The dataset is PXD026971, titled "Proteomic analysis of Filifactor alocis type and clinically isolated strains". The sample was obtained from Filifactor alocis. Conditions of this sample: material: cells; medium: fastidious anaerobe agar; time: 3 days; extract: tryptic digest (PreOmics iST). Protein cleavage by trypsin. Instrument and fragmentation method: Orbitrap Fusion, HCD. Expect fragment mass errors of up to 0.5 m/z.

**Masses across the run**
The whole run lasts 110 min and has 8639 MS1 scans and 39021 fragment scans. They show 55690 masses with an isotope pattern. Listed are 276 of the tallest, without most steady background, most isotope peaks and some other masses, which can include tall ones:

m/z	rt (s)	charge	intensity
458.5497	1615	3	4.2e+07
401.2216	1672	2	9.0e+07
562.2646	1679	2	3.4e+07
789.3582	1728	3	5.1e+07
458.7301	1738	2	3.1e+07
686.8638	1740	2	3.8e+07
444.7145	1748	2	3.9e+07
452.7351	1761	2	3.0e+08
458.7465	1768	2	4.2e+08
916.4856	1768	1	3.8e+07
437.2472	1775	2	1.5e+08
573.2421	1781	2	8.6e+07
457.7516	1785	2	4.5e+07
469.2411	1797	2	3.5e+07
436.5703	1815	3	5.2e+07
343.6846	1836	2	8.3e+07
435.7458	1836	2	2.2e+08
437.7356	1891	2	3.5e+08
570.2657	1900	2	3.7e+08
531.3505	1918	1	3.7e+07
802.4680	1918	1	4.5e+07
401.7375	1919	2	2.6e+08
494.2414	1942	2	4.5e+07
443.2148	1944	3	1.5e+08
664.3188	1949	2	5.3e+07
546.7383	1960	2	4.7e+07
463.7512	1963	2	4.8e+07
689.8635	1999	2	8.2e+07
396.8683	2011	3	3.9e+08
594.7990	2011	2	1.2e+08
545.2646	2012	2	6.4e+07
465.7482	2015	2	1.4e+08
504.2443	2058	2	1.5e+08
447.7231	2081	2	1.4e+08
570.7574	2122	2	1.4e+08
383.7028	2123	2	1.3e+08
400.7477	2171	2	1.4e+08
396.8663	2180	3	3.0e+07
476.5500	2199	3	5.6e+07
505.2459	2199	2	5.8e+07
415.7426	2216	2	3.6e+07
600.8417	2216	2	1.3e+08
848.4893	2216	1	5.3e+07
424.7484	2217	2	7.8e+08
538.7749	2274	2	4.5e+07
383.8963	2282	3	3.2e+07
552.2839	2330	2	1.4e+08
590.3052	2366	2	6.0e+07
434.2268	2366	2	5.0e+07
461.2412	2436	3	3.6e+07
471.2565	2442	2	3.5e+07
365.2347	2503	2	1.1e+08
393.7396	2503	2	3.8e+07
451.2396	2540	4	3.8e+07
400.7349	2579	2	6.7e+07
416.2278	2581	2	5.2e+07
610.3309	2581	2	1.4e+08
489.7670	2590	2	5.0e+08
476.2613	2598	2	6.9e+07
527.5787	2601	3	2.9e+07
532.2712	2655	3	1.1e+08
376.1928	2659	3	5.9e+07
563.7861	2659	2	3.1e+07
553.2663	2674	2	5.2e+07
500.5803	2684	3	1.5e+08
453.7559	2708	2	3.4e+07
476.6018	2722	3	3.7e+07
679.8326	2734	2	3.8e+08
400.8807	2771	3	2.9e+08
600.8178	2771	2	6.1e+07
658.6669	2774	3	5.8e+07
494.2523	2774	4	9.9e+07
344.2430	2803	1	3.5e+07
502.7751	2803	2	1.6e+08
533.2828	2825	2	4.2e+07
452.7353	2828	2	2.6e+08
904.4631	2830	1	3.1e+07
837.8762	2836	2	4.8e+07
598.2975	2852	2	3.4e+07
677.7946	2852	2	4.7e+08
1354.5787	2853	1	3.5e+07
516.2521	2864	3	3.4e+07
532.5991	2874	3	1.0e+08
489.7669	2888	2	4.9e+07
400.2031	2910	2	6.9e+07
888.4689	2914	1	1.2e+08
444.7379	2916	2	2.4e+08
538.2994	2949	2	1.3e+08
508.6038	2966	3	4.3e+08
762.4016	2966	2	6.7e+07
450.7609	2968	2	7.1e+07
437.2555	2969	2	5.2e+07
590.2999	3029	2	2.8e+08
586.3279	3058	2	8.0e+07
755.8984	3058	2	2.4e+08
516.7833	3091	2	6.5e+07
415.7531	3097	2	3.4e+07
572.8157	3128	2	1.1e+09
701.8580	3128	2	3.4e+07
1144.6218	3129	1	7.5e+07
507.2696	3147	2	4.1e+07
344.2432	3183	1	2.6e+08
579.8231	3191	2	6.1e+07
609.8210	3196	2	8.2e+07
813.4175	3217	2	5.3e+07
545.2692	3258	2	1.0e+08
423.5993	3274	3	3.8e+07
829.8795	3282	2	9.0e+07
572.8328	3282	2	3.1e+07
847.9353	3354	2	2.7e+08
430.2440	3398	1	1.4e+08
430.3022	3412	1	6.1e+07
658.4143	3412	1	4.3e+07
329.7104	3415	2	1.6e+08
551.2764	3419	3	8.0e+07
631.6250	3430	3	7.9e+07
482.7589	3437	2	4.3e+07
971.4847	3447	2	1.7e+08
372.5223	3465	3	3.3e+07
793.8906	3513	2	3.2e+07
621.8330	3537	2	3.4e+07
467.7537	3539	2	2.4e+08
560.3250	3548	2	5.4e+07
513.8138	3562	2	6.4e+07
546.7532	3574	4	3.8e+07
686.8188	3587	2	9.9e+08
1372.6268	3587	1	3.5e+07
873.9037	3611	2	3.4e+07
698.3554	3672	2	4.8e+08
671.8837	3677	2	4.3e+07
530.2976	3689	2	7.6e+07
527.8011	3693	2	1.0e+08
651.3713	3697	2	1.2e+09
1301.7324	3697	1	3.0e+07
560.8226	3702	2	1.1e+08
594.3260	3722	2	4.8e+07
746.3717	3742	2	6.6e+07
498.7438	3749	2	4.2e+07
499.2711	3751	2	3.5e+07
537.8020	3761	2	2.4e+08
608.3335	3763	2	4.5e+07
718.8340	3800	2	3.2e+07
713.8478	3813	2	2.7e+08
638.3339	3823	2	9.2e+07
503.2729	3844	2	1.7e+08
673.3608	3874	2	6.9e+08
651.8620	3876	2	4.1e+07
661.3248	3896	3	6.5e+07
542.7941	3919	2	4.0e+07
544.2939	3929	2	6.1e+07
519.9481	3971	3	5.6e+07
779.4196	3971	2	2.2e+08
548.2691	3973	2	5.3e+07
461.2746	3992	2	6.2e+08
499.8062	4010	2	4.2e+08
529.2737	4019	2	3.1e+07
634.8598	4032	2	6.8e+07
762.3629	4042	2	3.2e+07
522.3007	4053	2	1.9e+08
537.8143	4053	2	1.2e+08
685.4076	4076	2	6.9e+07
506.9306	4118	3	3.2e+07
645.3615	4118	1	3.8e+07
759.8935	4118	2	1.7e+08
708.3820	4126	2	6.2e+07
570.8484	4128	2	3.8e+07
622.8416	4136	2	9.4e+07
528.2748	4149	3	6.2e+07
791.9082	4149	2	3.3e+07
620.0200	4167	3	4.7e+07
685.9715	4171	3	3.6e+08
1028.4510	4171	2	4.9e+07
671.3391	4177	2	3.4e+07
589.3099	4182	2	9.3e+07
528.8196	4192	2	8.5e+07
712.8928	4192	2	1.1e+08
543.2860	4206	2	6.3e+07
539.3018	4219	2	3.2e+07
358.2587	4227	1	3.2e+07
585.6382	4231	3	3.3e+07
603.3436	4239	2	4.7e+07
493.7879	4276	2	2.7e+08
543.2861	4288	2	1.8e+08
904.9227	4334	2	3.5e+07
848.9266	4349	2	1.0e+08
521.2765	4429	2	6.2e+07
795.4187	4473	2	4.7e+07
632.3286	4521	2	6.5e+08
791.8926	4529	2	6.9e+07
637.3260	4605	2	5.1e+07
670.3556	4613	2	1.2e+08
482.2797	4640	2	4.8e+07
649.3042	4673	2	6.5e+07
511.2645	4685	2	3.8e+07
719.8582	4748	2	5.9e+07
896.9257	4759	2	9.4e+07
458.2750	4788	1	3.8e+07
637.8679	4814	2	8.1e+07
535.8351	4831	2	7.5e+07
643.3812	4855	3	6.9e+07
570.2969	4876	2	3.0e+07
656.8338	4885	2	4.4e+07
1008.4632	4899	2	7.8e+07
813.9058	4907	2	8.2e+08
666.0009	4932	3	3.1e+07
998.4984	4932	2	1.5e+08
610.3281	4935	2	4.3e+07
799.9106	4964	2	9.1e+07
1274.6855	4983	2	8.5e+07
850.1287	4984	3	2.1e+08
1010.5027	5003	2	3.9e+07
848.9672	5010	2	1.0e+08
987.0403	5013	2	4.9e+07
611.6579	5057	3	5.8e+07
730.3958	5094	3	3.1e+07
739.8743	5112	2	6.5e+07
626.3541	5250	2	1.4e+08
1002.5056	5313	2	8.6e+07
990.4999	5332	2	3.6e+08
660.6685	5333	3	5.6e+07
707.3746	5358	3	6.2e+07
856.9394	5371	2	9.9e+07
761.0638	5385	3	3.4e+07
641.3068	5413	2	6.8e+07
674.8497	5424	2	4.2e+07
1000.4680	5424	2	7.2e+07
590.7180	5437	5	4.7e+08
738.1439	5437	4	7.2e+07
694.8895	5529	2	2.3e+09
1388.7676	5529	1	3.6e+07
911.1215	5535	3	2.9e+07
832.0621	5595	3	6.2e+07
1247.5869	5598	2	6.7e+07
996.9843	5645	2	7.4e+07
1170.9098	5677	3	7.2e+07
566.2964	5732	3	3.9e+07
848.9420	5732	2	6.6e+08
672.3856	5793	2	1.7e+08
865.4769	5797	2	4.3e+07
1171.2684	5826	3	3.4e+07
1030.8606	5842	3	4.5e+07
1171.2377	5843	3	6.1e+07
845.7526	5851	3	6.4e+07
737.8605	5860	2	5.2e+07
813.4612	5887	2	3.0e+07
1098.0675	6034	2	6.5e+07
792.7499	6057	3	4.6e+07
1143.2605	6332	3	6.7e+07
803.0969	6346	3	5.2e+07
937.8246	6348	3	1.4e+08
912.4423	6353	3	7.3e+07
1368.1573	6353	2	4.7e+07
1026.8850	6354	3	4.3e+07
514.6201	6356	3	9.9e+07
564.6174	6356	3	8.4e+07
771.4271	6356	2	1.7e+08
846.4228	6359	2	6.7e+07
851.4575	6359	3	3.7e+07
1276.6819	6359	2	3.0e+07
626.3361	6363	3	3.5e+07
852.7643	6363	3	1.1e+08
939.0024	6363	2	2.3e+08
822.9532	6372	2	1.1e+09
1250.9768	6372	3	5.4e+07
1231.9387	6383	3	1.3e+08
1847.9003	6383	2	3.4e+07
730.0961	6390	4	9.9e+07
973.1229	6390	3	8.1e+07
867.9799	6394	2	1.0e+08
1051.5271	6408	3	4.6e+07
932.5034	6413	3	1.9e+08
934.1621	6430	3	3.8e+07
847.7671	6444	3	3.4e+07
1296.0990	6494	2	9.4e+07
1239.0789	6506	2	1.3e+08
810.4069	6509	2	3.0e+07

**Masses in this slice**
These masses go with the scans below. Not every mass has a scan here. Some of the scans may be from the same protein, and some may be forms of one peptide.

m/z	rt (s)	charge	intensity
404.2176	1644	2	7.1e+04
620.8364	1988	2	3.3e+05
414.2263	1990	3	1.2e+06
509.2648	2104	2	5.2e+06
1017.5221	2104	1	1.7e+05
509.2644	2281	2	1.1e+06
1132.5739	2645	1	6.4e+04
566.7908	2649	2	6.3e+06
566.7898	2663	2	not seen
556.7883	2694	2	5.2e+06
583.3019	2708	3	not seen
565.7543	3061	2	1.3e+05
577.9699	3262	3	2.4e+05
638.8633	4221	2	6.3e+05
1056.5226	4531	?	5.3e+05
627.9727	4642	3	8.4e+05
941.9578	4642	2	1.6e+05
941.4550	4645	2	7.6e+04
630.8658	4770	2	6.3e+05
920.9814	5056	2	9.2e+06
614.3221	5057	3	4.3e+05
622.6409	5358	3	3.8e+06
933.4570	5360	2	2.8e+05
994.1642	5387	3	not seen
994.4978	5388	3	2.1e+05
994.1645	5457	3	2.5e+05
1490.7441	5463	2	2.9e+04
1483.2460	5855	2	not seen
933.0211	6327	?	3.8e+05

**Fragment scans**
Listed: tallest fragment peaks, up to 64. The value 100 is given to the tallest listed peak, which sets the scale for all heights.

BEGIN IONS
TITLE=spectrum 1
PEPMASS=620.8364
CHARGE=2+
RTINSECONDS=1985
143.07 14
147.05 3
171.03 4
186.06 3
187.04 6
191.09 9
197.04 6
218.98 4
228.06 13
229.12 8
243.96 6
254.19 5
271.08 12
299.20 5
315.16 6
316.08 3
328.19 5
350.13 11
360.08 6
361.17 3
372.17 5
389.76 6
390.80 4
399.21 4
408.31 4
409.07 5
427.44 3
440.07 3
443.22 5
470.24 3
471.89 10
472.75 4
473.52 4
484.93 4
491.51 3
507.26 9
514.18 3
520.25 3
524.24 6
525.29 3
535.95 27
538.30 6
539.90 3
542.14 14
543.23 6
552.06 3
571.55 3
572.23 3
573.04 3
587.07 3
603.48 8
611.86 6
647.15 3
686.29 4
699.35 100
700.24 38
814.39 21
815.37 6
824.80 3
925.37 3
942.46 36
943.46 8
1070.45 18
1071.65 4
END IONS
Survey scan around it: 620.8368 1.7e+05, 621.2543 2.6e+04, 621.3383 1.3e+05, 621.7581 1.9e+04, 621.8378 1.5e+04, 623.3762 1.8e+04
ID: GLGAGADPEIGRK
Match probability: 0.99
Alternatives: none in contention
Peak assignments:
699.35 y6
700.24 y6 iso1
942.46 y9
535.95 y11^2+
814.39 y7
1070.45 y11
143.07 a2
542.14 b7
228.06 b3
271.08 a4
350.13 y6^2+
471.89 y9^2+
507.26 y10^2+
943.46 y9 iso1
611.86 parent-H2O^2+
360.08 y3
543.23 b7 iso1
524.24 b7-H2O
815.37 y7 iso1
443.22 y8^2+
409.07 b6-H2O
299.20 b4
328.19 a5
171.03 b2
1071.65 y11 iso1
925.37 y9-NH3
147.05 y1
514.18 a7

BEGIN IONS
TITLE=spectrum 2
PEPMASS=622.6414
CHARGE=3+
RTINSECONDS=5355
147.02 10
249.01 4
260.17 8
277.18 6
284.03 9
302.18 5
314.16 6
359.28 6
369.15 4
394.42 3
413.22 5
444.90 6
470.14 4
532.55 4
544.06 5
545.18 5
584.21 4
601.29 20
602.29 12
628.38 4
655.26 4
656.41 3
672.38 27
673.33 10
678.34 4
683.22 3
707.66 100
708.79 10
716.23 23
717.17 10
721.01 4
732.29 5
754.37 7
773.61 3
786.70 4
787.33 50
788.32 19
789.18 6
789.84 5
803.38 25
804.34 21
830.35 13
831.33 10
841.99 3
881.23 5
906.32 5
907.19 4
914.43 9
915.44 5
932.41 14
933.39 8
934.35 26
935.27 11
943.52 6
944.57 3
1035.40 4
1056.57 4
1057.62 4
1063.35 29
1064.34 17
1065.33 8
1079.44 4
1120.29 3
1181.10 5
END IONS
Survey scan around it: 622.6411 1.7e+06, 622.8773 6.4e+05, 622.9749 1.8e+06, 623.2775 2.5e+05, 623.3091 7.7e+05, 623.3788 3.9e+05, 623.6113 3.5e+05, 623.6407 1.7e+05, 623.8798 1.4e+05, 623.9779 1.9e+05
ID: DTRLDDAFEMANQVLK
Match probability: 0.99
Alternatives: none in contention
Peak assignments:
787.33 b7
1063.35 b9
672.38 y6
934.35 b8
803.38 y7
716.23 b6
601.29 y5
788.32 b7 iso1
1064.34 b9 iso1
932.41 y8
935.27 b8 iso1
717.17 b6 iso1
673.33 y6 iso1
147.02 y1
914.43 y8-H2O
933.39 y8 iso1
260.17 y2
754.37 b13^2+
359.28 y3
1079.44 y9

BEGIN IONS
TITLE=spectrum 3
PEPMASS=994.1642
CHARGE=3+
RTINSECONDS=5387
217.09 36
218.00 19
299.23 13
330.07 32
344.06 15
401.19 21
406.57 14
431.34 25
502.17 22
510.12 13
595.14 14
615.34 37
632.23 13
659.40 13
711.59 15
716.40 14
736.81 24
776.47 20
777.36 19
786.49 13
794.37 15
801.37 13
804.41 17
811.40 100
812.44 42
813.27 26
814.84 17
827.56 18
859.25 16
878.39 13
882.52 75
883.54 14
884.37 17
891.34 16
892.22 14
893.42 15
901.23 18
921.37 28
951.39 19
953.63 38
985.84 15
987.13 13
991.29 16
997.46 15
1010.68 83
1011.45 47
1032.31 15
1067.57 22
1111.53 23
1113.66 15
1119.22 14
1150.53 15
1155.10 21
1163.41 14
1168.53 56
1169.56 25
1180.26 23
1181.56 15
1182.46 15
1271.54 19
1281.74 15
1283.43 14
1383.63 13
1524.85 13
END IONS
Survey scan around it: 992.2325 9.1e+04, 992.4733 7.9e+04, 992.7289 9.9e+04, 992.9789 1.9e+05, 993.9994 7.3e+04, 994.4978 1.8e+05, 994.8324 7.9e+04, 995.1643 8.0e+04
ID: SELAGTDM(ox)VFITAGMGGGTGTGAAPVIANVAK
Match probability: 0.99
Alternatives: none in contention
Peak assignments:
811.40 y8
1010.68 y11
882.52 y9
1168.53 y13
812.44 y8 iso1
953.63 y10
615.34 y6
217.09 b2
330.07 b3
1169.56 y13 iso1
431.34 y4
1111.53 y12
1067.57 b10
502.17 y5
401.19 b4
901.23 y21^2+
814.84 y19^2+
985.84 b21^2+
1150.53 y13-H2O
794.37 y8-NH3
1281.74 b12 or y28-H2O^2+
883.54 y9 iso1
786.49 y18^2+
1383.63 y16

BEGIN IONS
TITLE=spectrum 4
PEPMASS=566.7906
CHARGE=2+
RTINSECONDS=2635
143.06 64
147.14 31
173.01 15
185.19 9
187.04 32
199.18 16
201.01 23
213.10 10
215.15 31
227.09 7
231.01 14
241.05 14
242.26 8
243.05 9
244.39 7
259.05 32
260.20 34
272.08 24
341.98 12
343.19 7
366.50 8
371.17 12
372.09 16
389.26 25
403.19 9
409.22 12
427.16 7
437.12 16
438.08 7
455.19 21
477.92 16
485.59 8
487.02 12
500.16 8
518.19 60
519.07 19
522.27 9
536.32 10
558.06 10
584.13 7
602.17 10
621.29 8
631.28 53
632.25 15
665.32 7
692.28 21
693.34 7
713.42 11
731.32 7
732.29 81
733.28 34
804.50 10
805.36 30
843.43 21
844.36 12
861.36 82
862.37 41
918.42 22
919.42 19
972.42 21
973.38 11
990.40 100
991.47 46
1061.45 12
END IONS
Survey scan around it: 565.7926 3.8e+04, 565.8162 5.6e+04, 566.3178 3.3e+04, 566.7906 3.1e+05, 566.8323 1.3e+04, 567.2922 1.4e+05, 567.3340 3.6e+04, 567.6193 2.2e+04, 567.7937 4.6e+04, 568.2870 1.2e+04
ID: AAEETIEEIK
Match probability: 0.99
Alternatives: none in contention
Peak assignments:
990.40 y8
861.36 y7
732.29 y6
143.06 b2
518.19 y4
631.28 y5
991.47 y8 iso1
862.37 y7 iso1
733.28 y6 iso1
260.20 y2
147.14 y1
389.26 y3
272.08 b3
972.42 y8-H2O
843.43 y7-H2O
519.07 y4 iso1
632.25 y5 iso1
371.17 y3-H2O
1061.45 y9
500.16 y4-H2O

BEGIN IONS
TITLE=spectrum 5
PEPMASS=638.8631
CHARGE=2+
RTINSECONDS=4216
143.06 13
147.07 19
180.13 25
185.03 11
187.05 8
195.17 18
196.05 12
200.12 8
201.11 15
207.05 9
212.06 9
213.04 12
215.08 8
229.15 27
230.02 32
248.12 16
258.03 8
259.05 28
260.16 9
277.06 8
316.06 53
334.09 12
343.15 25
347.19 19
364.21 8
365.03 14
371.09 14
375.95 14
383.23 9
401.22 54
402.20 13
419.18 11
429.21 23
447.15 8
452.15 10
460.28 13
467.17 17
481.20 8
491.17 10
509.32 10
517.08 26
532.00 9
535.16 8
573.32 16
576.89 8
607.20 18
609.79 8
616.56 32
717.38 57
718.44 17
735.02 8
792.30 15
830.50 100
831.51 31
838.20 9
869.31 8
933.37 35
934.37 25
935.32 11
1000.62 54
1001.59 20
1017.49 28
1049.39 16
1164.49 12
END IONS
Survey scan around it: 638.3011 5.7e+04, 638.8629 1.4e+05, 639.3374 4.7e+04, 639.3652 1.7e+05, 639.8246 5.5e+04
ID: EM(ox)GILTVGIVTK
Match probability: 0.99
Alternatives: none in contention
Peak assignments:
830.50 y8
717.38 y7
1000.62 y10
316.06 b3-H2O
616.56 y6
831.51 y8 iso1
259.05 b2-H2O
429.21 b4-H2O
1001.59 y10 iso1
347.19 y3
147.07 y1
718.44 y7 iso1
248.12 y2
460.28 y4
334.09 b3
419.18 a4
277.06 b2
447.15 b4

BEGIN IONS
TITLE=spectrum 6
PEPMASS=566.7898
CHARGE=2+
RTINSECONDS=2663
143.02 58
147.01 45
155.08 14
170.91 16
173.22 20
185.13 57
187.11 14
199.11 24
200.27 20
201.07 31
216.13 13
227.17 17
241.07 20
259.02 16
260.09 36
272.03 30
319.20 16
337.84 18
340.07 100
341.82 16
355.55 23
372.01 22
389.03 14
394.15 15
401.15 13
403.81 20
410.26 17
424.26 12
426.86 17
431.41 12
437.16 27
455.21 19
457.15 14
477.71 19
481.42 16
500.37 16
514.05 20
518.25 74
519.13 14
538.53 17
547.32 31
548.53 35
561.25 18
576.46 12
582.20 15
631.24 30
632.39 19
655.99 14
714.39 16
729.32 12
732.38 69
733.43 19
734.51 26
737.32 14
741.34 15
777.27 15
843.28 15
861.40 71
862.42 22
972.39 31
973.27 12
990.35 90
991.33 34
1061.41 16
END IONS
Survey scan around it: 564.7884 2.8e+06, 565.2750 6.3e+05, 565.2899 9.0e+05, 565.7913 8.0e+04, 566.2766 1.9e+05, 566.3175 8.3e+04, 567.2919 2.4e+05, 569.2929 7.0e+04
The same precursor as scan 4 and at about the same time. The peaks in common include that scan's y2, y3, y4, y5, y6, y7, y8 and y9.
ID: AAEETIEEIK
Match probability: 0.99
Alternatives: none in contention
Peak assignments:
990.35 y8
518.25 y4
861.40 y7
732.38 y6
143.02 b2
147.01 y1
260.09 y2
991.33 y8 iso1
272.03 b3
631.24 y5
862.42 y7 iso1
733.43 y6 iso1
1061.41 y9
389.03 y3
519.13 y4 iso1
401.15 b4

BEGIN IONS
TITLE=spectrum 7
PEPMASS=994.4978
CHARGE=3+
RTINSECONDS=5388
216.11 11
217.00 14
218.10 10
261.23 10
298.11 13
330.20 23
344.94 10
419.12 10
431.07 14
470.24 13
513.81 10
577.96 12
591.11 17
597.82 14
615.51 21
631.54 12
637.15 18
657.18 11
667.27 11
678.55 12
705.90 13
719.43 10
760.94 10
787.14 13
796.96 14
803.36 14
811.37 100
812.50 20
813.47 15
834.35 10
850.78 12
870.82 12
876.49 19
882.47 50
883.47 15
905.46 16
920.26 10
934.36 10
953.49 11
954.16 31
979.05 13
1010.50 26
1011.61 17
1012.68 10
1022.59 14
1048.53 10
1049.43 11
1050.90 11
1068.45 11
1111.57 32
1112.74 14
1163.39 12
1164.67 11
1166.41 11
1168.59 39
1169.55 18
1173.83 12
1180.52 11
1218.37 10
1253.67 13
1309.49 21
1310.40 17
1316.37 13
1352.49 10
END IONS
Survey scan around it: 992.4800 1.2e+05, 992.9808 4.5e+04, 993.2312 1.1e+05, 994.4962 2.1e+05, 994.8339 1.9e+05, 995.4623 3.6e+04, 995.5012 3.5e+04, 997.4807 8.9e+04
ID: SELAGTDM(ox)VFITAGMGGGTGTGAAPVIANVAK selected as M+1
Match probability: 0.90
Alternatives: none in contention
Peak assignments:
811.37 y8
882.47 y9
1168.59 y13
1111.57 y12
1010.50 y11
330.20 b3
812.50 y8 iso1
1169.55 y13 iso1
1011.61 y11 iso1
883.47 y9 iso1
1112.74 y12 iso1
431.07 y4
217.00 b2
1180.52 b11
953.49 y10
1049.43 b10-H2O
216.11 y4^2+
1352.49 b13
218.10 y2
920.26 b9

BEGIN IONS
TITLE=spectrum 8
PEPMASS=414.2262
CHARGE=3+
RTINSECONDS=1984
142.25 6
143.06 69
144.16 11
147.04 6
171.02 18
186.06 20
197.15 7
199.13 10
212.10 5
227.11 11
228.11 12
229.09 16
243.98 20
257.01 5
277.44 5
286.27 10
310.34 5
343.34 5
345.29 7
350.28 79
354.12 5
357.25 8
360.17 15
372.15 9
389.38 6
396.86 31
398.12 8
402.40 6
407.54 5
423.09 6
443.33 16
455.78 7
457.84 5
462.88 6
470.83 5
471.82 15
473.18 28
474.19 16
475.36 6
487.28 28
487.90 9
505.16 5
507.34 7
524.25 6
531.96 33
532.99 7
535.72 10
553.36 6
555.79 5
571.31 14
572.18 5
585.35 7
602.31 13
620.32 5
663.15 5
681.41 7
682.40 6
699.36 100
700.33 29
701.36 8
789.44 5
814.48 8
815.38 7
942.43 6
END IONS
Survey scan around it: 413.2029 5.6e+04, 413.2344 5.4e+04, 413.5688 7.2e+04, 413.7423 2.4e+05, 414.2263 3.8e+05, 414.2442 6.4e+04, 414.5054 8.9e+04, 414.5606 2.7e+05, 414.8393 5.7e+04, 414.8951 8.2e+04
Same neutral mass as scan 1, at another charge and at about the same time. The peaks in common include scan 1's y6, y6^2+, y7, y8^2+, y9, y9^2+, y10^2+ and y11^2+.
ID: GLGAGADPEIGRK
Match probability: 0.99
Alternatives: none in contention
Peak assignments:
699.36 y6
350.28 y6^2+
143.06 a2
700.33 y6 iso1
473.18 y4
171.02 b2
443.33 y8^2+
471.82 y9^2+
360.17 y3
602.31 y5
228.11 b3
535.72 y11^2+
814.48 y7
585.35 y5-NH3
507.34 y10^2+
942.43 y9
147.04 y1

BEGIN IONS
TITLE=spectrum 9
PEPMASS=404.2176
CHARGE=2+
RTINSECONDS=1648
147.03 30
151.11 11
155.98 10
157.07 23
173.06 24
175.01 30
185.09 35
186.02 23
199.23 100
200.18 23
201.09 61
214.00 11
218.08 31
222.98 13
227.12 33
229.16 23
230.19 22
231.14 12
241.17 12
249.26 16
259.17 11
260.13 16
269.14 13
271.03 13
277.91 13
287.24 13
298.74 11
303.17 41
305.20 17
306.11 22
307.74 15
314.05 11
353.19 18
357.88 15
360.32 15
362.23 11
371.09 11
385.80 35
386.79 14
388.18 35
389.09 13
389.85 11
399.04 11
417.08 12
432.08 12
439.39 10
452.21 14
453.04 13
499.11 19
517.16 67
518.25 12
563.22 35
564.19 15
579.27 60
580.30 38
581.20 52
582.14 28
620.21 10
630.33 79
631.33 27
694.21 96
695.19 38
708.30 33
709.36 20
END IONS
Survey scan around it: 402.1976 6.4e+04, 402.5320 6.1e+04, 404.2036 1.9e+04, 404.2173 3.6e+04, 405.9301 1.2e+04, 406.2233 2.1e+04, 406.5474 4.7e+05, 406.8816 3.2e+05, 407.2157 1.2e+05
ID: ILEM(ox)SAK
Match probability: 0.95
Alternatives: none in contention
Peak assignments:
199.23 a2
694.21 y6
581.20 y5
695.19 y6 iso1
227.12 b2
218.08 y2
147.03 y1
305.20 y3
452.21 y4

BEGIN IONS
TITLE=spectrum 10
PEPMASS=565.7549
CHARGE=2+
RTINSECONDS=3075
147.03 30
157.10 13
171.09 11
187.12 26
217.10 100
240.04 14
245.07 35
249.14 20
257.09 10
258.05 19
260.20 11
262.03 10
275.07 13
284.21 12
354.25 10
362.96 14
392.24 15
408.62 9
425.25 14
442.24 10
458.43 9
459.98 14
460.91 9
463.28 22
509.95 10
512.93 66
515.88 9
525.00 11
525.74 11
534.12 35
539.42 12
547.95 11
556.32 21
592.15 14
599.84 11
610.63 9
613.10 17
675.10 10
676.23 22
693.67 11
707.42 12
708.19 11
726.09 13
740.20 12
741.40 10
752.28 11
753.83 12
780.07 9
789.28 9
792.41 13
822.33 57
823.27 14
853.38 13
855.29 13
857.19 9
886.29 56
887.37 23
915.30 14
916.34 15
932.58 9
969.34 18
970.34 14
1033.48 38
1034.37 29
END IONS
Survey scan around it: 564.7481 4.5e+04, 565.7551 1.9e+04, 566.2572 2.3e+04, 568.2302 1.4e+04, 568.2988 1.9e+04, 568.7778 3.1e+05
ID: PFFM(ox)EGMQK
Match probability: 0.99
Alternatives: none in contention
Peak assignments:
217.10 a2
886.29 y7
1033.48 y8
245.07 b2
147.03 y1
1034.37 y8 iso1
887.37 y7 iso1
463.28 y4
258.05 y2-NH3
392.24 b3
592.15 y5
275.07 y2
257.09 y2-H2O

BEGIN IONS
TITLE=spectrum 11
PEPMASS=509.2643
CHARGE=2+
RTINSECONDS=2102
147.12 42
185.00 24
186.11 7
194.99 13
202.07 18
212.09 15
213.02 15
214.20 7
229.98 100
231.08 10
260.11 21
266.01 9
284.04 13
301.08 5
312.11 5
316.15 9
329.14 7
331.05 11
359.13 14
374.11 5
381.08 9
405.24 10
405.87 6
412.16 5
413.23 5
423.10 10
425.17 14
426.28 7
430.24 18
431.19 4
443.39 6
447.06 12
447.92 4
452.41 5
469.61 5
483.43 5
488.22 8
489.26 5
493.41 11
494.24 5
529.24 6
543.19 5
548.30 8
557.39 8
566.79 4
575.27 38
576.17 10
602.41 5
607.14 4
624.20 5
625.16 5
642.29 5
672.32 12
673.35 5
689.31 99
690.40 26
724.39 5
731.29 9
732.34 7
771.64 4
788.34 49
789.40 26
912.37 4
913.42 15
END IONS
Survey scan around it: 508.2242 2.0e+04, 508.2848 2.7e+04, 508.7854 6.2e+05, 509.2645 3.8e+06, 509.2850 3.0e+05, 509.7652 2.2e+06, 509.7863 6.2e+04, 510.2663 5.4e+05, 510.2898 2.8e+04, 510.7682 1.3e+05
ID: DNVNSEVIK
Match probability: 0.99
Alternatives: none in contention
Peak assignments:
229.98 b2
689.31 y6
788.34 y7
147.12 y1
575.27 y5
690.40 y6 iso1
789.40 y7 iso1
260.11 y2
202.07 a2
212.09 b2-H2O
425.17 b4-H2O
359.13 y3
672.32 y6-NH3
576.17 y5 iso1
488.22 y4
329.14 b3
312.11 b3-NH3
301.08 a3
673.35 y6-NH3 iso1

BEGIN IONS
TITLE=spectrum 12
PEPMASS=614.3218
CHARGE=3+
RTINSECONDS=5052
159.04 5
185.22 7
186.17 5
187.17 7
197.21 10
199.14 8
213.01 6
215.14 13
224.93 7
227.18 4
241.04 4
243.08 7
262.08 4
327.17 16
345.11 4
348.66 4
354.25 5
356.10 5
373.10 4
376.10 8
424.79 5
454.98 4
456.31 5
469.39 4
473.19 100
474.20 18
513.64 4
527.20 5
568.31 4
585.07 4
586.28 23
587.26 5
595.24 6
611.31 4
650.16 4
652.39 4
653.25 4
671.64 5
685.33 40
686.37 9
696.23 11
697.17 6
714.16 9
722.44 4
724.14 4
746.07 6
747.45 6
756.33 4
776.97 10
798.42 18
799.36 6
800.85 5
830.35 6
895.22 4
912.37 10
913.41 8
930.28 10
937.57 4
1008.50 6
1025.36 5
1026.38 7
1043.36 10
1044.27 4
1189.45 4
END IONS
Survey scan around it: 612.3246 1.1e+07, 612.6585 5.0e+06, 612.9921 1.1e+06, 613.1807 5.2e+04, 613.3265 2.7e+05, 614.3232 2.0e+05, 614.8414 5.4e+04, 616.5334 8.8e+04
ID: ELEENVDTLIVIPNDK
Match probability: 0.99
Alternatives: none in contention
Peak assignments:
473.19 y4
685.33 y6
586.28 y5
474.20 y4 iso1
798.42 y7
215.14 a2
696.23 b6-H2O
930.28 b8
912.37 b8-H2O
1043.36 b9
714.16 b6
686.37 y6 iso1
376.10 y3
243.08 b2
1026.38 b9-NH3
799.36 y7 iso1
456.31 y8^2+
568.31 y5-H2O
262.08 y2
1044.27 b9 iso1

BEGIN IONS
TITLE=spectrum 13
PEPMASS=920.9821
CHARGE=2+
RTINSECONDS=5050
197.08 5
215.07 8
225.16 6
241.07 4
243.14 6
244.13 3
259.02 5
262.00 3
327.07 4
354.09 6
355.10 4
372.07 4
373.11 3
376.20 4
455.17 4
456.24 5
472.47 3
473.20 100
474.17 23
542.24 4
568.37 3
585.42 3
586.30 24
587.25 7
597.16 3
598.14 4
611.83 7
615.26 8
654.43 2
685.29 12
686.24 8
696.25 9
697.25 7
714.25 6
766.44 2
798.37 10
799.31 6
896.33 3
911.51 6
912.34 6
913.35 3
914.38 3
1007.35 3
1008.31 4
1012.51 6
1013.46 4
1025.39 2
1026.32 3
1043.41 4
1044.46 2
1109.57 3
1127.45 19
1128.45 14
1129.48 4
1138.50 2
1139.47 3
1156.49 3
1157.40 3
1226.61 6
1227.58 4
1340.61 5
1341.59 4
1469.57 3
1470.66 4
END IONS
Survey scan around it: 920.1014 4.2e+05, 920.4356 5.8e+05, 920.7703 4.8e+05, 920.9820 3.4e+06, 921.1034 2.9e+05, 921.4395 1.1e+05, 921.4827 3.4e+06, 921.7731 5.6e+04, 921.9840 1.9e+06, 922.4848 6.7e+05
Same neutral mass as scan 12, in a different charge state and at about the same time. Recurring here: that scan's b6, b9, y2, y3, y4, y5, y6 and y7.
ID: ELEENVDTLIVIPNDK
Match probability: 0.99
Alternatives: none in contention
Peak assignments:
473.20 y4
586.30 y5
474.17 y4 iso1
1127.45 y10
1128.45 y10 iso1
685.29 y6
798.37 y7
696.25 b6-H2O
215.07 a2
615.26 b5
799.31 y7 iso1
243.14 b2
911.51 y8
225.16 b2-H2O
1012.51 y9
714.25 b6
354.09 b3-H2O
1226.61 y11
1043.41 b9
1013.46 y9 iso1
455.17 y4-H2O
372.07 b3
598.14 b5-NH3
376.20 y3
262.00 y2
1026.32 b9-NH3
1156.49 b10
597.16 b5-H2O
1157.40 b10 iso1
1139.47 b10-NH3
1109.57 y10-H2O
1044.46 b9 iso1
1138.50 b10-H2O
1025.39 b9-H2O

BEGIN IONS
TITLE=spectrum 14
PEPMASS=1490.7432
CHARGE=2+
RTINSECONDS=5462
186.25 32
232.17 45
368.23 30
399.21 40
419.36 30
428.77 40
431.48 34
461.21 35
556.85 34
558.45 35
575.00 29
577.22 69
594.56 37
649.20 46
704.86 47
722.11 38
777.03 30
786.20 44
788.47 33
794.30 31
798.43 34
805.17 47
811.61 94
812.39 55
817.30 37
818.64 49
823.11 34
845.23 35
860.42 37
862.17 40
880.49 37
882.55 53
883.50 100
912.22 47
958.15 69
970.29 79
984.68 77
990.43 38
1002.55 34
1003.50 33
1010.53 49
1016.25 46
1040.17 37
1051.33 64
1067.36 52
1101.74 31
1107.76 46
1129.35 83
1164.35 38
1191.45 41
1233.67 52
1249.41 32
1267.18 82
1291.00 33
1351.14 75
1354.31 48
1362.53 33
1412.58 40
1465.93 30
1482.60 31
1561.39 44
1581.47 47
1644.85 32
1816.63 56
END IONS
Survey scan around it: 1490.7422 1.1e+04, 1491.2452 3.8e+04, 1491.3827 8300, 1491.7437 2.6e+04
Same neutral mass as scan 3, in a different charge state. A modification may sit on another residue here, which would move the fragments between the two sites. Shared peaks include scan 3's y8, y9 and y11.
ID: SELAGTDMVFITAGM(ox)GGGTGTGAAPVIANVAK
Match probability: 0.90
Alternatives: none in contention
Peak assignments:
811.61 y8
1051.33 b10
1816.63 y21
882.55 y9
1010.53 y11
805.17 b8
1164.35 b11
823.11 y19^2+
1644.85 y19
777.03 a8

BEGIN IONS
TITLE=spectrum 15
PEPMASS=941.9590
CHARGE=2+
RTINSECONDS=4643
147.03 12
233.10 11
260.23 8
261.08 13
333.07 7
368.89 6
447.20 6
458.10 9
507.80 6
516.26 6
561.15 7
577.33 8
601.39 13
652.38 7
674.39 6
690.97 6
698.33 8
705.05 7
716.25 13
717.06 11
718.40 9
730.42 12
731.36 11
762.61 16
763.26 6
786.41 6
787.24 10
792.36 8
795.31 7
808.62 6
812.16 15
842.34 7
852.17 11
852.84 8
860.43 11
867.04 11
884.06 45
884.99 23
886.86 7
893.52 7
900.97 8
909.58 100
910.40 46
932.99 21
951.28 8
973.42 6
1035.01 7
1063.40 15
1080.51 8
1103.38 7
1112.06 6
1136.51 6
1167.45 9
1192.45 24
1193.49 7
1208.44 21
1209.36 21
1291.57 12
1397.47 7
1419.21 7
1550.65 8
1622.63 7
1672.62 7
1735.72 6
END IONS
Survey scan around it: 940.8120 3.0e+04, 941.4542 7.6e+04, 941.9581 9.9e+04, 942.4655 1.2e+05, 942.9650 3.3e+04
ID: DTRLDDAFEM(ox)ANQVLK selected as M+1
Match probability: 0.99
Alternatives: none in contention
Peak assignments:
884.06 y15^2+
1192.45 b10-H2O
1063.40 b9
716.25 b6
601.39 y5
147.03 y1
787.24 b7
458.10 a4
698.33 b6-H2O
260.23 y2
1622.63 b14
1735.72 b15

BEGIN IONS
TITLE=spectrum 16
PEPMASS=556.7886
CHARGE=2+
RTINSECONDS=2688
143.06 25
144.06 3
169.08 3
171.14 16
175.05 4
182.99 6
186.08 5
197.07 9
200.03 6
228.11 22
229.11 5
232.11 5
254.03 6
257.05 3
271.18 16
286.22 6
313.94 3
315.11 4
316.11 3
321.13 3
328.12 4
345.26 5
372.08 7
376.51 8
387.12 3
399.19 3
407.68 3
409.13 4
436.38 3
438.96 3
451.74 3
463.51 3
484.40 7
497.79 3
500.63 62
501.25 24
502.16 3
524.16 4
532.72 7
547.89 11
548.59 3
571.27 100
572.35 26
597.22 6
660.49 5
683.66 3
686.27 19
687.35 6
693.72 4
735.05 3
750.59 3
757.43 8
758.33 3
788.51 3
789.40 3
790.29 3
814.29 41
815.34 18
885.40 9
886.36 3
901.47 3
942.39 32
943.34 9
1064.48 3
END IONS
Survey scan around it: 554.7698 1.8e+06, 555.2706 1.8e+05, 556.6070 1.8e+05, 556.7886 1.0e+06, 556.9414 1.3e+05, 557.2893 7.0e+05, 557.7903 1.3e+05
Against scan 8, the neutral mass is about 128.09 Da lighter. Shared peaks include that scan's b2 and b3. Shifted by that mass: scan 8's y3 to 232.11 (y2 here), y4 to 345.26 (y3 here), y6 to 571.27 (y5 here), y7 to 686.27 (y6 here), y9 to 814.29 (y8 here).
ID: GLGAGADPEIGR
Match probability: 0.99
Alternatives: none in contention
Peak assignments:
571.27 y5
814.29 y8
942.39 y10
572.35 y5 iso1
143.06 a2
228.11 b3
686.27 y6
815.34 y8 iso1
171.14 b2
271.18 a4
547.89 parent-H2O^2+
885.40 y9
943.34 y10 iso1
757.43 y7
200.03 a3
687.35 y6 iso1
232.11 y2
345.26 y3
175.05 y1
524.16 b7-H2O
409.13 b6-H2O
758.33 y7 iso1
886.36 y9 iso1
407.68 y8^2+

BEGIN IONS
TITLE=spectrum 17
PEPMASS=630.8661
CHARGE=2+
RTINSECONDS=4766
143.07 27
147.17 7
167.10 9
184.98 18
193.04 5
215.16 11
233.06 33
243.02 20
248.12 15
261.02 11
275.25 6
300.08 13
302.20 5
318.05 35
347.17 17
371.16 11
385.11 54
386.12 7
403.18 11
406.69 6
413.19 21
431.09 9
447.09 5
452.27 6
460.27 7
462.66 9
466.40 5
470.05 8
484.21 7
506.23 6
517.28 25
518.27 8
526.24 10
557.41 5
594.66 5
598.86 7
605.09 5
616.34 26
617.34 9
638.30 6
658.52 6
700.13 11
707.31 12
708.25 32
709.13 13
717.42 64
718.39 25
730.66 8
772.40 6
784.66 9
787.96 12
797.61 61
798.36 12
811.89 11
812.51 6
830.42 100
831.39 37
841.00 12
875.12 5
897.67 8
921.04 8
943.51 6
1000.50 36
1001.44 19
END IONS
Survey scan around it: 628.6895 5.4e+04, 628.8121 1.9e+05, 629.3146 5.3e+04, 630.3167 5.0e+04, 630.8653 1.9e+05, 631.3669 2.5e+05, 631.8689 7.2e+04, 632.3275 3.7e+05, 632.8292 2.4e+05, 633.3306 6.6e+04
Compared with scan 5, the neutral mass is about 15.99 Da lighter. Shared peaks include that scan's y1, y2, y3, y4, y6, y7, y8 and y10. Shifted by that mass: that scan's b2 to 261.02, b3 to 318.05, b4 to 431.09.
ID: EMGILTVGIVTK
Match probability: 0.99
Alternatives: none in contention
Peak assignments:
830.42 y8
717.42 y7
831.39 y8 iso1
1000.50 y10
318.05 b3
233.06 a2
616.34 y6
517.28 y5
718.39 y7 iso1
413.19 b4-H2O
243.02 b2-H2O
1001.44 y10 iso1
347.17 y3
248.12 y2
300.08 b3-H2O
261.02 b2
403.18 a4
526.24 b5-H2O
617.34 y6 iso1
431.09 b4
518.27 y5 iso1
460.27 y4
147.17 y1
943.51 y9
812.51 y8-H2O
406.69 y8-H2O^2+
557.41 y11-H2O^2+

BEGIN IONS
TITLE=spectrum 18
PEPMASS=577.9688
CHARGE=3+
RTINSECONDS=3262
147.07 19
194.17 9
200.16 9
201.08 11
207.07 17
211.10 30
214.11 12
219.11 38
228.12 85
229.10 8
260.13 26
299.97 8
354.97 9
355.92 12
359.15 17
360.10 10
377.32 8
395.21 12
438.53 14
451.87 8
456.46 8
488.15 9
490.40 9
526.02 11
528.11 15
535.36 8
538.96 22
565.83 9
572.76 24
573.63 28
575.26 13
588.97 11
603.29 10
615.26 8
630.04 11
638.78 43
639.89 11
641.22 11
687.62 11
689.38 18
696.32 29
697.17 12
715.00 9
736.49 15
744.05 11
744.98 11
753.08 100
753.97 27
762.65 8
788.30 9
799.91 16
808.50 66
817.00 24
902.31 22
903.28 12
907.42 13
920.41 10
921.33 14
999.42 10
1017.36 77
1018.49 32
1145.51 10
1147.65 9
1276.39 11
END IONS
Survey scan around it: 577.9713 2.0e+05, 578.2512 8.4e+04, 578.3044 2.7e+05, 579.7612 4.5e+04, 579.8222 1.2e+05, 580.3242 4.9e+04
Compared with scan 11, this peptide measures about 714.37 Da heavier. Shared peaks include that scan's y1, y2, y3, y4, y5, y6 and y7.
ID: VQLDMKDNVNSEVIK
Match probability: 0.99
Alternatives: none in contention
Peak assignments:
753.08 y13^2+
228.12 b2
1017.36 y9
638.78 y11^2+
1018.49 y9 iso1
211.10 b2-NH3
696.32 y12^2+
573.63 y10^2+
260.13 y2
817.00 y14^2+
902.31 y8
147.07 y1
689.38 y6
359.15 y3
575.26 y5
903.28 y8 iso1
395.21 y7^2+
1145.51 y10
200.16 a2
788.30 y7
488.15 y4
451.87 y8^2+

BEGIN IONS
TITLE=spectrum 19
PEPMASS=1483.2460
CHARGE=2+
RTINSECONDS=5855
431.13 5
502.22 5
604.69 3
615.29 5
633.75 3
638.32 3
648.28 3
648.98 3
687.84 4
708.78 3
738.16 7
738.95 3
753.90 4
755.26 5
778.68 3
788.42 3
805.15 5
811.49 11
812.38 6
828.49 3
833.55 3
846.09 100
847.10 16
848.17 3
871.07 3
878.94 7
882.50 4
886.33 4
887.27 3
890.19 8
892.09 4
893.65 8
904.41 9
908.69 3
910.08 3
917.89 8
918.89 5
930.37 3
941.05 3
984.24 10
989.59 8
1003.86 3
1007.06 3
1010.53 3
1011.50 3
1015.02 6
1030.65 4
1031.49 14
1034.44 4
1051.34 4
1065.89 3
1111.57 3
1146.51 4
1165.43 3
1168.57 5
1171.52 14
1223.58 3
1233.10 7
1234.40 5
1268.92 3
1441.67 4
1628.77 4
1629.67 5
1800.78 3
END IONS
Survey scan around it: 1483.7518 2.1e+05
ID: SELAGTDMVFITAGMGGGTGTGAAPVIANVAK selected as M+1
Match probability: 0.90
Alternatives: none in contention
Peak assignments:
1031.49 y23^2+
811.49 y8
904.41 b9
812.38 y8 iso1
502.22 y5
1168.57 y13
805.15 b8
1629.67 y19 iso1
615.29 y6
431.13 y4
1051.34 b10
882.50 y9
1628.77 y19
886.33 b9-H2O
1146.51 b11-H2O
1800.78 y21
1010.53 y11
1111.57 y12
887.27 b9-H2O iso1

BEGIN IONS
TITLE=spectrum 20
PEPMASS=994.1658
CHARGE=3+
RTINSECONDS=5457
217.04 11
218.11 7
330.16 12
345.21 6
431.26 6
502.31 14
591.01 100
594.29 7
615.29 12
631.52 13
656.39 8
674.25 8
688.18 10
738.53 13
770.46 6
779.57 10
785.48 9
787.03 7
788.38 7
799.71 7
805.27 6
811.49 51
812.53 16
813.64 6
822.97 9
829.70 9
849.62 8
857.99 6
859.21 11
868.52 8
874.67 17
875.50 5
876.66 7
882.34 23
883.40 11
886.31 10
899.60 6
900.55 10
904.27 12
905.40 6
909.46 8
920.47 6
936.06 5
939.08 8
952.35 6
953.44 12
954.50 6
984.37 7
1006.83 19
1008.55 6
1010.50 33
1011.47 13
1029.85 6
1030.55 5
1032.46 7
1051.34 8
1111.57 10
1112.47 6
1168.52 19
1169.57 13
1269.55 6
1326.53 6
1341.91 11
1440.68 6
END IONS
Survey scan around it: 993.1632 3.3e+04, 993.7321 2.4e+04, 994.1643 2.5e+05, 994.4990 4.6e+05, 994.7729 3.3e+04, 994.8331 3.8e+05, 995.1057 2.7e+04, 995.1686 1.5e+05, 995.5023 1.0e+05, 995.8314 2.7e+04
Same neutral mass as scan 14, in a different charge state and at about the same time. The peaks in common include that scan's b8, b10, y8, y9, y11 and y19^2+.
ID: SELAGTDMVFITAGM(ox)GGGTGTGAAPVIANVAK
Match probability: 0.99
Alternatives: none in contention
Peak assignments:
811.49 y8
1010.50 y11
882.34 y9
1168.52 y13
812.53 y8 iso1
502.31 y5
1011.47 y11 iso1
1169.57 y13 iso1
330.16 b3
953.44 y10
615.29 y6
904.27 b9
883.40 y9 iso1
217.04 b2
1111.57 y12
886.31 b9-H2O
785.48 y18-H2O^2+
822.97 y19^2+
849.62 y20-H2O^2+
674.25 b7
1051.34 b10
805.27 b8
431.26 y4
1112.47 y12 iso1
905.40 b9 iso1
954.50 y10 iso1
1269.55 y14
1440.68 y17

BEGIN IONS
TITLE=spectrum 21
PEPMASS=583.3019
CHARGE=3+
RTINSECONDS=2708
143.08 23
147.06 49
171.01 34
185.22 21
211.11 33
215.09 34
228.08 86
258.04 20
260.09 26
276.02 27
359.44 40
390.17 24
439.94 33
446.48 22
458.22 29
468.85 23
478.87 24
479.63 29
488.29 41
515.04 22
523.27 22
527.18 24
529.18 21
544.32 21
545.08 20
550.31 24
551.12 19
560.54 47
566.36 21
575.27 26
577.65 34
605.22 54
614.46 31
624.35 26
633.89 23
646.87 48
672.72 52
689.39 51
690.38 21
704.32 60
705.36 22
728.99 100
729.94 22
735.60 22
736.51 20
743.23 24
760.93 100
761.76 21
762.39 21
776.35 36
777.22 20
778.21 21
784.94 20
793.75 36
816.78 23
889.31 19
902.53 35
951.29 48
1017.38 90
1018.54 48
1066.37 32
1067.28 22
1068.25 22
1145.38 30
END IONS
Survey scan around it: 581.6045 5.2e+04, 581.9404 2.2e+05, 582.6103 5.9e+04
Against scan 18, this peptide measures about 16.00 Da heavier. Shared peaks include scan 18's b2, y1, y2, y3, y4, y6, y8 and y9. Shifted by that mass, divided by the ion's charge: scan 18's y11^2+ to 646.87, y12^2+ to 704.32, y13^2+ to 760.93.
ID: VQLDM(ox)KDNVNSEVIK
Match probability: 0.99
Alternatives: none in contention
Peak assignments:
760.93 y13^2+
1017.38 y9
228.08 b2
704.32 y12^2+
689.39 y6
147.06 y1
1018.54 y9 iso1
646.87 y11^2+
488.29 y4
359.44 y3
902.53 y8
577.65 parent-H2O^3+
211.11 b2-NH3
260.09 y2
575.27 y5 or a5
550.31 y14^3+
690.38 y6 iso1

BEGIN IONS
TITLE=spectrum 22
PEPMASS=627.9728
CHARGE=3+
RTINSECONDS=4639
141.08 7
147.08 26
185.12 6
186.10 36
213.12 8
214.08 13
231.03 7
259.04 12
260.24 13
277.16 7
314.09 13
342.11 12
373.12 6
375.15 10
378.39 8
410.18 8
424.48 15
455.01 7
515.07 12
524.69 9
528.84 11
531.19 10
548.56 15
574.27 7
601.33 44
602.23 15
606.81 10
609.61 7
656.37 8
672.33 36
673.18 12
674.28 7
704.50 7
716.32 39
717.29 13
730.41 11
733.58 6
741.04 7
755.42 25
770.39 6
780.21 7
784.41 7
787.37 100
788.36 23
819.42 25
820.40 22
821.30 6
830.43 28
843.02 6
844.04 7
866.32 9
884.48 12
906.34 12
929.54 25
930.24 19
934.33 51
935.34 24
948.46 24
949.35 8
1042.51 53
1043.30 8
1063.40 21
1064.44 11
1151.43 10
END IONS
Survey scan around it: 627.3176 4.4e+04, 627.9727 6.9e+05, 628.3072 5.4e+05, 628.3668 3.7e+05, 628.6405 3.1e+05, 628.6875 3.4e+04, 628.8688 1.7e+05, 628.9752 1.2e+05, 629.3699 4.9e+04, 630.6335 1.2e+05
Relative to scan 2, this peptide measures about 15.99 Da heavier. Shared peaks include that scan's b6, b7, b8, b9, y1, y2, y5 and y6. Shifted by that mass: scan 2's y7 to 819.42, y8 to 948.46.
ID: DTRLDDAFEM(ox)ANQVLK
Match probability: 0.99
Alternatives: none in contention
Peak assignments:
787.37 b7
934.33 b8
601.33 y5
716.32 b6
672.33 y6
147.08 y1
755.42 y13^2+
819.42 y7
948.46 y8
935.34 b8 iso1
788.36 b7 iso1
1063.40 b9
602.23 y5 iso1
548.56 y9^2+
717.29 b6 iso1
260.24 y2
673.18 y6 iso1
1064.44 b9 iso1
410.18 y7^2+
949.35 y8 iso1
373.12 b3
770.39 b7-NH3

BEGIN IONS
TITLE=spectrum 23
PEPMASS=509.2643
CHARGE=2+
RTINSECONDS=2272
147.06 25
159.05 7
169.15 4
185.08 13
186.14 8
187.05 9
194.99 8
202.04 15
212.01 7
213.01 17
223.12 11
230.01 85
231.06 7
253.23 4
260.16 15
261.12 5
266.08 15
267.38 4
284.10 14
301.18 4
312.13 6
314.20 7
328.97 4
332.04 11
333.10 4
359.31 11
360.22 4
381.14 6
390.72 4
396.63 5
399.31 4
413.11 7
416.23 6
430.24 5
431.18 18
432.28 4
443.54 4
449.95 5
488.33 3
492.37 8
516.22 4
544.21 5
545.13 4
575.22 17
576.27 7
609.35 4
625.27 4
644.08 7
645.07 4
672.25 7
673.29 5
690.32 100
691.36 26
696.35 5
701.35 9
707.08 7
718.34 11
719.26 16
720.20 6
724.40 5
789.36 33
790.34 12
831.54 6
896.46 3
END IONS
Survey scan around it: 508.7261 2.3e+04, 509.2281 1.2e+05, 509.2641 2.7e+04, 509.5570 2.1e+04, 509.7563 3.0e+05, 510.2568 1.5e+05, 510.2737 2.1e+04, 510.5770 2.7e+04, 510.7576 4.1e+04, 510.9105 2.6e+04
Same precursor as scan 11, but 3 min later. The peaks in common include that scan's b2, y1, y2, y3, y4 and y5.
ID: DNVNSEVIK
Match probability: 0.99
Alternatives: none in contention
Peak assignments:
230.01 b2
147.06 y1
213.01 b2-NH3
575.22 y5
202.04 a2
260.16 y2
359.31 y3
576.27 y5 iso1
212.01 b2-H2O
312.13 b3-NH3
301.18 a3
360.22 y3 iso1
488.33 y4

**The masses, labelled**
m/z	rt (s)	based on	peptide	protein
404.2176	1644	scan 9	ILEM(ox)SAK	ftsZ
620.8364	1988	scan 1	GLGAGADPEIGRK	ftsZ
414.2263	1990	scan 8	GLGAGADPEIGRK	ftsZ
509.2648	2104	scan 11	DNVNSEVIK	ftsZ
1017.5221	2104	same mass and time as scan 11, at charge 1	DNVNSEVIK	ftsZ
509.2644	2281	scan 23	DNVNSEVIK	ftsZ
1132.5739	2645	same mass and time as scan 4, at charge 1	AAEETIEEIK	ftsZ
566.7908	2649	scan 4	AAEETIEEIK	ftsZ
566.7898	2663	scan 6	AAEETIEEIK	ftsZ
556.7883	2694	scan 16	GLGAGADPEIGR	ftsZ
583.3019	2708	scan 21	VQLDM(ox)KDNVNSEVIK	ftsZ
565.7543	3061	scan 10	PFFM(ox)EGMQK	ftsZ
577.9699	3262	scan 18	VQLDMKDNVNSEVIK	ftsZ
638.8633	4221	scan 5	EM(ox)GILTVGIVTK	ftsZ
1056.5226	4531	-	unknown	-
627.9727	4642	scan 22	DTRLDDAFEM(ox)ANQVLK	ftsZ
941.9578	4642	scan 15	DTRLDDAFEM(ox)ANQVLK selected as M+1	ftsZ
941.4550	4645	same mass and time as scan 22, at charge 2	DTRLDDAFEM(ox)ANQVLK	ftsZ
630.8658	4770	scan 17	EMGILTVGIVTK	ftsZ
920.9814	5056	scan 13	ELEENVDTLIVIPNDK	ftsZ
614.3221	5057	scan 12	ELEENVDTLIVIPNDK	ftsZ
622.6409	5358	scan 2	DTRLDDAFEMANQVLK	ftsZ
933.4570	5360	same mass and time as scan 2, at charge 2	DTRLDDAFEMANQVLK	ftsZ
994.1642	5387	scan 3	SELAGTDM(ox)VFITAGMGGGTGTGAAPVIANVAK	ftsZ
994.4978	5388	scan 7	SELAGTDM(ox)VFITAGMGGGTGTGAAPVIANVAK selected as M+1	ftsZ
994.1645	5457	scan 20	SELAGTDMVFITAGM(ox)GGGTGTGAAPVIANVAK	ftsZ
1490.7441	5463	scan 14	SELAGTDMVFITAGM(ox)GGGTGTGAAPVIANVAK	ftsZ
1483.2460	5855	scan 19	SELAGTDMVFITAGMGGGTGTGAAPVIANVAK selected as M+1	ftsZ
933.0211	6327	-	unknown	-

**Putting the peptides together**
- Scans 1, 2, 3, 4, 5, 6, 7, 8, 9, 10, 11, 12, 13, 14, 15, 16, 17, 18, 19, 20, 21, 22 and 23: 11 peptides of Cell division protein FtsZ (ftsZ, D6GRV7). These scans cover residues 2-16, 69-144 and 154-192 of its 364 residues.